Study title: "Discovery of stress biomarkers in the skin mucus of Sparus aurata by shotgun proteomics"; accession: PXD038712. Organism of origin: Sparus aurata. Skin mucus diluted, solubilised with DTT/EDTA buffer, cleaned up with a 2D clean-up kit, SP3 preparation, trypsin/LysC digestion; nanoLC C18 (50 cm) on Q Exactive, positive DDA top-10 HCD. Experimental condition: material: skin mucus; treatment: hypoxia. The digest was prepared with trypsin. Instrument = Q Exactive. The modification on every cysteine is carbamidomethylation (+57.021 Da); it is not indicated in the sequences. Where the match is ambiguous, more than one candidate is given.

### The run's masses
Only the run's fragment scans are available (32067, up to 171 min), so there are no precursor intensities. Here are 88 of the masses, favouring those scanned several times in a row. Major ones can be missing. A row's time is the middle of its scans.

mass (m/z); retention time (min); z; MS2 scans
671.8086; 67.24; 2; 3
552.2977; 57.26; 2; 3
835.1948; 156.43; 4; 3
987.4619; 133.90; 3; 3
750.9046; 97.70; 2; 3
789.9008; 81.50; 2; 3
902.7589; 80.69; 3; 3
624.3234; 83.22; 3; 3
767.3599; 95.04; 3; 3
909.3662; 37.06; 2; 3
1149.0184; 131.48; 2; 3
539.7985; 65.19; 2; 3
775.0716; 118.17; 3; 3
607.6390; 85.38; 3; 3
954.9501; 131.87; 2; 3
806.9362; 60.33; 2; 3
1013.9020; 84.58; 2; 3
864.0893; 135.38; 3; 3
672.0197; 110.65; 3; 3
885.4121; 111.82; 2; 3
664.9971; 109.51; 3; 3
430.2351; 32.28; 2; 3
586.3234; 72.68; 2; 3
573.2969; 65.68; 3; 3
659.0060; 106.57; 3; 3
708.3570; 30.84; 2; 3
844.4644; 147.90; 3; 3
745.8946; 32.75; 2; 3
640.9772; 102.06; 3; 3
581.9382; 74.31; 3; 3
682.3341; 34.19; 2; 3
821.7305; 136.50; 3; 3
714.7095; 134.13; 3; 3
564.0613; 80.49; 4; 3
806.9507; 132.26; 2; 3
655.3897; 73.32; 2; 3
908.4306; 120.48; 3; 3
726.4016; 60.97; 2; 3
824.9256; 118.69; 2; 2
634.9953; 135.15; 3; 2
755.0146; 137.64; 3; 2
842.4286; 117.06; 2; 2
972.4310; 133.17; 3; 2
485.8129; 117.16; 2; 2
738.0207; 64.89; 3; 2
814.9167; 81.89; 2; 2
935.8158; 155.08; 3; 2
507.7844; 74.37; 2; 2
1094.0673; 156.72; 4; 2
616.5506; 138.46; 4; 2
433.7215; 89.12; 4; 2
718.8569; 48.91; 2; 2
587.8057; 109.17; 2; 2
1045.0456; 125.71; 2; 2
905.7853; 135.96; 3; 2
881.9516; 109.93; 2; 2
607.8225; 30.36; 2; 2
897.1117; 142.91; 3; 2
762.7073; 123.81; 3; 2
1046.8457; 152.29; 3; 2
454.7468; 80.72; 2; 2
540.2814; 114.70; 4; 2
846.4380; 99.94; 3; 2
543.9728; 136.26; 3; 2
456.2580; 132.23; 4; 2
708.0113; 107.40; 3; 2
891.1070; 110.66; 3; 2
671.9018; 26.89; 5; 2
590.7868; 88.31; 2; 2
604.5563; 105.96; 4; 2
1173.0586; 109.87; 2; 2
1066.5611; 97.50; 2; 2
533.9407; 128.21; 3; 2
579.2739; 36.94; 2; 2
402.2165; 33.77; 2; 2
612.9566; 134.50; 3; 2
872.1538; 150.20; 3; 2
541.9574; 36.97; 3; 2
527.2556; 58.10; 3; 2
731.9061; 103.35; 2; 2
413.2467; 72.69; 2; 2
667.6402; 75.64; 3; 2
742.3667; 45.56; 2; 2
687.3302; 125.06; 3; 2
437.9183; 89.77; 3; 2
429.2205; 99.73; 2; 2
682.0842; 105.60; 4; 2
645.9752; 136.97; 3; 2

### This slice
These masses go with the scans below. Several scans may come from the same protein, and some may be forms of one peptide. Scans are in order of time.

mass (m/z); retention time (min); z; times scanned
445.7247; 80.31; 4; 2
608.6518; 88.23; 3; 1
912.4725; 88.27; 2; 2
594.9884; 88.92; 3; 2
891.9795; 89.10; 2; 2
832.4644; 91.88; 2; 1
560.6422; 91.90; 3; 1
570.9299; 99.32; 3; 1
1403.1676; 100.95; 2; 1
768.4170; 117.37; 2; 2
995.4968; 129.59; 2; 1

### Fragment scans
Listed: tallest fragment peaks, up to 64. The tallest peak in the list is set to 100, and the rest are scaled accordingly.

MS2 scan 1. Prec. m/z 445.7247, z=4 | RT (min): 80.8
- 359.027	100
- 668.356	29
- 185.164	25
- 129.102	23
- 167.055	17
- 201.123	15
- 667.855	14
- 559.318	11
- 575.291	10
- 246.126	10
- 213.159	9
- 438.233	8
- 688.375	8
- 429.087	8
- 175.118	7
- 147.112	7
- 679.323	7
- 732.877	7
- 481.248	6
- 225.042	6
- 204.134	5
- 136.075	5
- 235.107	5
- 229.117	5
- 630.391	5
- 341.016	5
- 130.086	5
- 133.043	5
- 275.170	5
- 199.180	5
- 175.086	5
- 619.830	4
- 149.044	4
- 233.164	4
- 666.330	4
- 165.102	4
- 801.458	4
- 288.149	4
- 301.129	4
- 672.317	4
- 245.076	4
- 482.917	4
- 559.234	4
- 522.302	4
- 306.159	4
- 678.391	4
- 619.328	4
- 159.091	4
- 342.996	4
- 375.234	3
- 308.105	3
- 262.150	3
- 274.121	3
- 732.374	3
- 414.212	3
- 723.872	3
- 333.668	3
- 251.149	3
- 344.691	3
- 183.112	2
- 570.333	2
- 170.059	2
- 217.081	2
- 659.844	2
Explained peaks: 129.102 y1-H2O, 130.086 y1-NH3, 133.043 immonium C(cam), 136.075 immonium Y, 147.112 y1, 204.134 y2, 275.170 y3, 288.149 y5 2+, 344.691 y6 2+, 438.233 y4, 481.248 y8 2+, 575.291 y5, 672.317 b6, 688.375 y6, 801.458 y7
Sequences that fit:
* LKDEADFCIIHYAGK (0.99)
Protein: Myosin-9 (MYH9, A0A671YF98)

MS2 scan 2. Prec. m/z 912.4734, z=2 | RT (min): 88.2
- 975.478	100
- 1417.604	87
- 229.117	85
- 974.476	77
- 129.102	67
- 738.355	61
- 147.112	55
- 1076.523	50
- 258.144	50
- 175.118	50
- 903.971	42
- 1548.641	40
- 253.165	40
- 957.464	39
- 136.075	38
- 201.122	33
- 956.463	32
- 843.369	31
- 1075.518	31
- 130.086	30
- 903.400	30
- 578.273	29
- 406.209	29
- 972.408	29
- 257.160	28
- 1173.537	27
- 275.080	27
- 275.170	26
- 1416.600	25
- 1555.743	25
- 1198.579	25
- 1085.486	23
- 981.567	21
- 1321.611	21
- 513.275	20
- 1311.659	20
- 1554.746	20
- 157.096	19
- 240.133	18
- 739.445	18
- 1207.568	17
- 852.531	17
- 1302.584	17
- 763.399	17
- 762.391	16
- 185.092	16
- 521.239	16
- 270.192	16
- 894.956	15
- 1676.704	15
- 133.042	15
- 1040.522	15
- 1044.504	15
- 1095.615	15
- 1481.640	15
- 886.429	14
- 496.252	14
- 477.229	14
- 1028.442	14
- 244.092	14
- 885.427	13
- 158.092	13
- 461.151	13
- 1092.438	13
Explained peaks: 136.075 immonium Y, 158.092 y1-NH3, 175.118 y1, 253.165 b2-NH3, 270.192 b2, 496.252 b4-NH3, 513.275 b4, 739.445 b6, 843.369 y6, 852.531 b7, 903.971 prec-NH3 2+, 972.408 y7, 981.567 b8, 1085.486 y8, 1095.615 b9, 1198.579 y9, 1311.659 y10, 1554.746 y12, 1555.743 y12 iso1
Sequences that fit:
* LRNELLLENYNNYR (0.99)
Protein: Myosin-9 (MYH9, A0A671YF98)
Another precursor seems to contribute: RFGYVDFASEEDMQK, 2+, precursor 911.41. Ions: 147.112 y1, 275.170 y2, 406.209 y3, 521.239 y4, 738.355 b6, 956.463 b8, 1416.600 b12

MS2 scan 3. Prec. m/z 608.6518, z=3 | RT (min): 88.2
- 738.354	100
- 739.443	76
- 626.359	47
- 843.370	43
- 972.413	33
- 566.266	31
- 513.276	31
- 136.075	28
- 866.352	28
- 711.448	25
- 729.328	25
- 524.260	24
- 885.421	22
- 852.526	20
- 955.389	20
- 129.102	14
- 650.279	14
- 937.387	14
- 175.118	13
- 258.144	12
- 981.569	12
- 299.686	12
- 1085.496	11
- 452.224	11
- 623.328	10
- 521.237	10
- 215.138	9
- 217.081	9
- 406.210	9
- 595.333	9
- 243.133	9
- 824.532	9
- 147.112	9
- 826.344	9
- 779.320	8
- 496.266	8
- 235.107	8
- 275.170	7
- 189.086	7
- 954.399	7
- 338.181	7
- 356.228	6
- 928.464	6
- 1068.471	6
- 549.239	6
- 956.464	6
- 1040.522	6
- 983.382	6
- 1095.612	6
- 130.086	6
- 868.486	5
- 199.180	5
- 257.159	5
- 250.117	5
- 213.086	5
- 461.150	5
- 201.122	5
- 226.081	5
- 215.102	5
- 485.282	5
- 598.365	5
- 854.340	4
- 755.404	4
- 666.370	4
The same neutral mass as scan 2, at another charge and at about the same time. Recurring here: that scan's b6, b7, b8, b9, y1, y6, y7 and y8.
Explained peaks: 136.075 immonium Y, 175.118 y1, 215.138 internal EL-CO, 243.133 internal EL, 338.181 y2, 452.224 y3, 485.282 a4, 513.276 b4, 549.239 y4-NH3, 566.266 y4, 598.365 a5, 626.359 b5, 711.448 a6, 729.328 y5, 739.443 b6, 824.532 a7, 826.344 y6-NH3, 843.370 y6, 852.526 b7, 954.399 y7-H2O, 955.389 y7-NH3, 972.413 y7, 981.569 b8, 1068.471 y8-NH3, 1085.496 y8, 1095.612 b9
Sequences that fit:
* LRNELLLENYNNYR (0.99)
Protein: Myosin-9 (MYH9, A0A671YF98)
Another precursor seems to contribute: RFGYVDFASEEDMQK, 3+, precursor 607.94. Ions: 147.112 y1, 275.170 y2, 406.210 y3, 521.237 y4, 524.260 b4, 623.328 b5, 650.279 y5, 738.354 b6, 779.320 y6, 866.352 y7, 885.421 b7, 937.387 y8, 956.464 b8

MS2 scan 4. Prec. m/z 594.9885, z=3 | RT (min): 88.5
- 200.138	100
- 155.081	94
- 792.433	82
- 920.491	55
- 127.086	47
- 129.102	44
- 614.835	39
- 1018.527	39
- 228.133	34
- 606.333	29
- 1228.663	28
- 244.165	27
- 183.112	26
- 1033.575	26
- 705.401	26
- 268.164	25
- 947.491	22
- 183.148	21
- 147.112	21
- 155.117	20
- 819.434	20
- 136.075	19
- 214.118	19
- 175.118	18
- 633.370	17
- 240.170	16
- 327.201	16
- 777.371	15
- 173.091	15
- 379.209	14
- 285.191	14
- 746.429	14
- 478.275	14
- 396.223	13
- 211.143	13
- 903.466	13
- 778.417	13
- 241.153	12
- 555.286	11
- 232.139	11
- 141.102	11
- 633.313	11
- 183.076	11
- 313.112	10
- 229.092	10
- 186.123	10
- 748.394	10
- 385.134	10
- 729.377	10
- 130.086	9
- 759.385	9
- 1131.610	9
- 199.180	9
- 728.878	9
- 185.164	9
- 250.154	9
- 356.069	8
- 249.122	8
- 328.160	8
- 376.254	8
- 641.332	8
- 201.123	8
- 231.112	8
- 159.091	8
Explained peaks: 129.102 y1-H2O, 130.086 y1-NH3, 147.112 y1, 159.091 immonium W, 200.138 a2, 228.133 b2, 327.201 b3, 328.160 internal VNN, 376.254 y3, 396.223 internal NPLA, 555.286 b5, 614.835 y11 2+, 633.370 y5, 728.878 y13 2+, 729.377 y13 2+ iso1, 748.394 y6, 778.417 y14 2+, 819.434 y7, 947.491 y8, 1018.527 y9, 1131.610 y10, 1228.663 y11
Sequences that fit:
* NLVNNPLAQADWATKK (0.99)
Protein: Myosin-9 (MYH9, A0A671YF98)

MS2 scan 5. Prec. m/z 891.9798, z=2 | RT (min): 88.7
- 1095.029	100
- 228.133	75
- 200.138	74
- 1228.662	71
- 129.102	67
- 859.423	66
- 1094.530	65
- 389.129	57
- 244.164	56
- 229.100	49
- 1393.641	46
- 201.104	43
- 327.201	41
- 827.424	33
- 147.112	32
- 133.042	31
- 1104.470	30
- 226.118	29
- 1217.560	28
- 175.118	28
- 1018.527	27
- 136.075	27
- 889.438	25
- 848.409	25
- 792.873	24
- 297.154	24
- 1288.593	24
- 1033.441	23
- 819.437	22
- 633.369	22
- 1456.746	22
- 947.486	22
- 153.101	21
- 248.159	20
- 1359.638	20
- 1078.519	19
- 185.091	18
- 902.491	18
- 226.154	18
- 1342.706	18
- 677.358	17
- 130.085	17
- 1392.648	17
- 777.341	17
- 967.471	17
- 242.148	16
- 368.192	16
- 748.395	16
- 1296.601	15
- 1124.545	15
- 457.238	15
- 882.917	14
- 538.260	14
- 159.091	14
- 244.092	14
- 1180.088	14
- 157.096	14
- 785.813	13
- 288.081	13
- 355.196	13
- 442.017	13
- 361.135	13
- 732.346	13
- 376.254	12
The same neutral mass as scan 4, at another charge and at about the same time. Shared peaks include scan 4's y1, y3, y5, y6, y7, y8, y9 and y11.
Explained peaks: 129.102 y1-H2O, 130.085 y1-NH3, 147.112 y1, 159.091 immonium W, 200.138 a2, 228.133 b2, 327.201 b3, 376.254 y3, 538.260 b5-NH3, 633.369 y5, 748.395 y6, 819.437 y7, 947.486 y8, 1018.527 y9, 1228.662 y11, 1342.706 y12, 1456.746 y13
Sequences that fit:
* NLVNNPLAQADWATKK (0.99)
Protein: Myosin-9 (MYH9, A0A671YF98)

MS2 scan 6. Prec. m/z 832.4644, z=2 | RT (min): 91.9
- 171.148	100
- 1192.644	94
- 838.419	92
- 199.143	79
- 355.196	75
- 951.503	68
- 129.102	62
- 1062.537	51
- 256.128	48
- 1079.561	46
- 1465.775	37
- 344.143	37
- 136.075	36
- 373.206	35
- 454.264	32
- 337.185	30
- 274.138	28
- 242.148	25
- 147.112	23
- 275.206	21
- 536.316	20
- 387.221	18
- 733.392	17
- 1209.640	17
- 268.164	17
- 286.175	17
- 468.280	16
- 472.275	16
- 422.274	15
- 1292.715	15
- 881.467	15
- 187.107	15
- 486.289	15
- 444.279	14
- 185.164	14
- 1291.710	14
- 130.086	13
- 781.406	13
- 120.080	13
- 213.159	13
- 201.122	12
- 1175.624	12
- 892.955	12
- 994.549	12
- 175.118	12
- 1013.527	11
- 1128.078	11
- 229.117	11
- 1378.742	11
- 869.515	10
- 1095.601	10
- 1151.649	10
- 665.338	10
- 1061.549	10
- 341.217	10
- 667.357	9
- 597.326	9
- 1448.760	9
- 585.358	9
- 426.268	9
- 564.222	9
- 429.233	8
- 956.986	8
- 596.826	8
Explained peaks: 120.080 immonium F, 129.102 y1-H2O, 130.086 y1-NH3, 147.112 y1, 171.148 a2, 185.164 internal VL-CO, 187.107 internal VS, 199.143 b2, 213.159 internal VL, 242.148 internal LQ, 256.128 internal VSS-H2O, 268.164 b3-H2O, 274.138 internal VSS, 275.206 y2, 286.175 b3, 341.217 internal VLQ, 355.196 b4-H2O, 373.206 b4, 387.221 internal SSVL, 422.274 y3, 444.279 a5, 454.264 b5-H2O, 472.275 b5, 536.316 y4, 585.358 b6, 596.826 y10 2+, 597.326 y10 2+ iso1, 667.357 y5, 733.392 y13 2+, 781.406 y6, 838.419 y7, 951.503 y8, 1062.537 y9-NH3, 1079.561 y9, 1175.624 y10-NH3, 1192.644 y10, 1291.710 y11, 1292.715 y11 iso1, 1378.742 y12, 1448.760 y13-NH3, 1465.775 y13
Sequences that fit:
* VVSSVLQLGNMNFKK (0.99)
Protein: Myosin-9 (MYH9, A0A671YF98)

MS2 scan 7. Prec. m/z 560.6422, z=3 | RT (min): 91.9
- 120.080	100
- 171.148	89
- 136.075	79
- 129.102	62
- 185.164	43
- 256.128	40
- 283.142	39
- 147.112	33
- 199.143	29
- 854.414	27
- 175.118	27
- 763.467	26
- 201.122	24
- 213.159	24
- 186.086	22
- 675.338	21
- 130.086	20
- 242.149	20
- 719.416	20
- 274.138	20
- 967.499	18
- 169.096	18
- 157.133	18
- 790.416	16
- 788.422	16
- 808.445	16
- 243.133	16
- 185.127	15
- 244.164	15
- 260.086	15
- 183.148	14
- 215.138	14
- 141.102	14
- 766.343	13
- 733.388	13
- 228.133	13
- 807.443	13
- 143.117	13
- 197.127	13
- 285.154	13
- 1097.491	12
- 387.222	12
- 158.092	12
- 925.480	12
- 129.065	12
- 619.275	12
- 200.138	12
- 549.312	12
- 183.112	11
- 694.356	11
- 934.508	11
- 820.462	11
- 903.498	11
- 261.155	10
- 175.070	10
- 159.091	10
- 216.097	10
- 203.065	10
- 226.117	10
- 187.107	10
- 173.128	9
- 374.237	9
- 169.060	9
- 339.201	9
Compared with scan 6, this peptide measures about 15.99 Da heavier. The peaks in common include scan 6's b2 and y1. Shifted by that mass: scan 6's y7 to 854.414, y8 to 967.499.
Explained peaks: 120.080 immonium F, 129.102 y1-H2O, 130.086 y1-NH3, 147.112 y1, 171.148 a2, 199.143 b2, 256.128 internal VSS-H2O, 274.138 internal VSS, 285.154 internal LGN, 387.222 internal SSVL, 790.416 y7-CH4SO, 854.414 y7, 967.499 y8
Sequences that fit:
* VVSSVLQLGNM(ox)NFKK (0.90)
Protein: Myosin-9 (MYH9, A0A671YF98)

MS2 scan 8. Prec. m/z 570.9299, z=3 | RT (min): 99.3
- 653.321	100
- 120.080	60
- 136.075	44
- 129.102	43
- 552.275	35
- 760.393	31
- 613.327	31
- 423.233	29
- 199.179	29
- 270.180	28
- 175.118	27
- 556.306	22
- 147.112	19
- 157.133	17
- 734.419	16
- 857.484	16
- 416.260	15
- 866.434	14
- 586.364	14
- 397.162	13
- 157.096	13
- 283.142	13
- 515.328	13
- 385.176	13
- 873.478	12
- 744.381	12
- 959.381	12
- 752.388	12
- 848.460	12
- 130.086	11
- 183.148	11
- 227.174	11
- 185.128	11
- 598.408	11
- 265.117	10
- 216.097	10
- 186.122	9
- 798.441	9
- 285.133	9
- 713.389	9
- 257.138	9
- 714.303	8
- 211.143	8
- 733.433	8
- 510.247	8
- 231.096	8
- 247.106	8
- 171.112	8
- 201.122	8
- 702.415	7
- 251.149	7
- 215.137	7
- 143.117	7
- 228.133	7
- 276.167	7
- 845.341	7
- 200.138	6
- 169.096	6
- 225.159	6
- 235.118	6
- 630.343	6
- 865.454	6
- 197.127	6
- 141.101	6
Explained peaks: 120.080 immonium F, 175.118 y1, 276.167 y2, 397.162 b3, 423.233 y3, 510.247 b4, 552.275 y4, 653.321 y5, 714.303 b6, 752.388 y6, 845.341 b7, 866.434 y7, 959.381 b8
Sequences that fit:
* VCHLM(ox)GMNVTEFTR (0.90)
* VCHLMGM(ox)NVTEFTR (0.10)
Positional isomers that this scan does not fully resolve.
Protein: Myosin-9 (MYH9, A0A671YF98)

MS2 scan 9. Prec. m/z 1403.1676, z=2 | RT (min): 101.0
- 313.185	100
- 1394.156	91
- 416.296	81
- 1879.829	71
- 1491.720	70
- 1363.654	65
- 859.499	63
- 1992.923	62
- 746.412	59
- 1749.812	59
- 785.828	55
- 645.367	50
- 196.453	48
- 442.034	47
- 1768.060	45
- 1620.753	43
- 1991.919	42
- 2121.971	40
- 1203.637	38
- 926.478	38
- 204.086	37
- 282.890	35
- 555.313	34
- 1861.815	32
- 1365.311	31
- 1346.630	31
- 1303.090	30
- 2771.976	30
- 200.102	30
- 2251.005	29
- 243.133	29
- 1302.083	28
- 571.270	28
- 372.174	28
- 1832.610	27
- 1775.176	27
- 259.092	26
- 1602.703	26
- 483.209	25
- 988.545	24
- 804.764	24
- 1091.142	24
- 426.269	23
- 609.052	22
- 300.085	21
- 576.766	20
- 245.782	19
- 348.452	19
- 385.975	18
Explained peaks: 200.102 internal AQ, 243.133 internal LE, 259.092 internal EE, 313.185 b3, 372.174 internal LEE, 416.296 y3, 426.269 b4, 555.313 b5, 645.367 y5, 746.412 y6, 859.499 y7, 926.478 b8, 988.545 y8, 1203.637 y10, 1302.083 y21-NH3 2+, 1346.630 y11-NH3, 1363.654 y11, 1394.156 prec-NH3 2+, 1491.720 y12, 1620.753 y13, 1749.812 y14, 1861.815 y15-NH3, 1991.919 y16, 1992.923 y16 iso1
Sequences that fit:
* IAQLEEELEEEQCNTELTNDRLK picked at isotope +1 (0.90)
Protein: Myosin-9 (MYH9, A0A671YF98)

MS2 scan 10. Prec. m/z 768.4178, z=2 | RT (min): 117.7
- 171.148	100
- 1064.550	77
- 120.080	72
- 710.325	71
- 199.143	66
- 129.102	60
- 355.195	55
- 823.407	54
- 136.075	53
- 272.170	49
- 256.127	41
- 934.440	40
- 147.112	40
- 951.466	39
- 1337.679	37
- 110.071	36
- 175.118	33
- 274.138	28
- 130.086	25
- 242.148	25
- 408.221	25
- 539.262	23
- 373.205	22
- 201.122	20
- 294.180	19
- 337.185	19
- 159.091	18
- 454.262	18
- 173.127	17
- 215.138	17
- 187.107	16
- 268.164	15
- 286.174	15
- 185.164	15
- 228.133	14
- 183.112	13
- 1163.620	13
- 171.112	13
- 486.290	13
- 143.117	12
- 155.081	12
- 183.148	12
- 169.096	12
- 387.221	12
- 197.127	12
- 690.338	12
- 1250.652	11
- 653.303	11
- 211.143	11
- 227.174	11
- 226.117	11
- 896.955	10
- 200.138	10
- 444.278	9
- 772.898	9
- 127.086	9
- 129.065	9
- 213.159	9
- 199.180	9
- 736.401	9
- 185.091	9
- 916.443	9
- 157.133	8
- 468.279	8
Relative to scan 6, the neutral mass is about 128.09 Da lighter. Shared peaks include that scan's b2, b3, b4 and y1. Moved by the same mass: that scan's y3 to 294.180 (y2 here), y4 to 408.221 (y3 here), y5 to 539.262 (y4 here), y6 to 653.303 (y5 here), y7 to 710.325 (y6 here).
Explained peaks: 120.080 immonium F, 129.102 y1-H2O, 130.086 y1-NH3, 143.117 internal LG-CO, 147.112 y1, 169.096 internal VS-H2O, 171.112 internal LG, 171.148 a2, 185.164 internal VL-CO, 187.107 internal VS, 199.143 b2, 213.159 internal VL, 242.148 internal LQ, 256.127 internal VSS-H2O, 268.164 b3-H2O, 274.138 internal VSS, 286.174 b3, 294.180 y2, 355.195 b4-H2O, 373.205 b4, 387.221 internal SSVL, 408.221 y3, 454.262 b5-H2O, 539.262 y4, 653.303 y5, 710.325 y6, 823.407 y7, 934.440 y8-NH3, 951.466 y8, 1064.550 y9, 1163.620 y10, 1250.652 y11, 1337.679 y12
Sequences that fit:
* VVSSVLQLGNMNFK (0.99)
Protein: Myosin-9 (MYH9, A0A671YF98)

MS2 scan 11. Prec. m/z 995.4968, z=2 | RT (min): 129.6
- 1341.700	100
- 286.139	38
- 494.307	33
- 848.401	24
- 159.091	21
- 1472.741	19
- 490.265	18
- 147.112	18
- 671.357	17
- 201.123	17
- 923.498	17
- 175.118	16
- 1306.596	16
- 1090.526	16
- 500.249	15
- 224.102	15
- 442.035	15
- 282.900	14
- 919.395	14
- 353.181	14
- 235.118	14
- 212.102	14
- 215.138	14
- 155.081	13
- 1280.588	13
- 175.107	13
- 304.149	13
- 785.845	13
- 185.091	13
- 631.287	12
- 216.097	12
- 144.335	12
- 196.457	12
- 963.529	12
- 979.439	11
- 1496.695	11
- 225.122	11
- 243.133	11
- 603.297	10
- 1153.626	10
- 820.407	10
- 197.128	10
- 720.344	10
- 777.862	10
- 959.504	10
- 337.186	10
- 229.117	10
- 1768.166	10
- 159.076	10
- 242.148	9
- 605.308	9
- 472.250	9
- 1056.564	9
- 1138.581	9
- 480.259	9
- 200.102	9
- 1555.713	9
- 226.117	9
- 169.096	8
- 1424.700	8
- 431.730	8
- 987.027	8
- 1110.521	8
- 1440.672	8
Explained peaks: 147.112 y1, 215.138 a2, 225.122 b2-H2O, 243.133 b2, 353.181 b3-H2O, 605.308 y5, 720.344 y6, 1090.526 y9, 1306.596 y11
Sequences that fit:
* ELQAQLSELQEDLESEK picked at isotope +1 (0.80)
Protein: a variant or close relative of Myosin-9 (MYH9, A0A671YF98), if the peptide is right

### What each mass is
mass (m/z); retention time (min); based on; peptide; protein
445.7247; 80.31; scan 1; LKDEADFCIIHYAGK; MYH9
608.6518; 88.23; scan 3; LRNELLLENYNNYR; MYH9
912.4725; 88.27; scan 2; LRNELLLENYNNYR; MYH9
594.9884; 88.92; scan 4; NLVNNPLAQADWATKK; MYH9
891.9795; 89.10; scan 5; NLVNNPLAQADWATKK; MYH9
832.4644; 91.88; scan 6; VVSSVLQLGNMNFKK; MYH9
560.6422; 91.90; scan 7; VVSSVLQLGNM(ox)NFKK; MYH9
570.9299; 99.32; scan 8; VCHLM(ox)GMNVTEFTR (site uncertain); MYH9
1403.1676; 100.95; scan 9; IAQLEEELEEEQCNTELTNDRLK picked at isotope +1; MYH9
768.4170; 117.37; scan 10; VVSSVLQLGNMNFK; MYH9
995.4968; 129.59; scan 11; ELQAQLSELQEDLESEK picked at isotope +1 (uncertain); a variant or close relative of MYH9, if the peptide is right

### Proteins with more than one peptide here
- Scans 1, 2, 3, 4, 5, 6, 7, 8, 9 and 10: 7 peptides of Myosin-9 (MYH9, A0A671YF98). These scans cover residues 13-28, 289-302, 343-357, 375-388, 563-577 and 1735-1757 of its 1961 residues. Scan 11 may belong here too.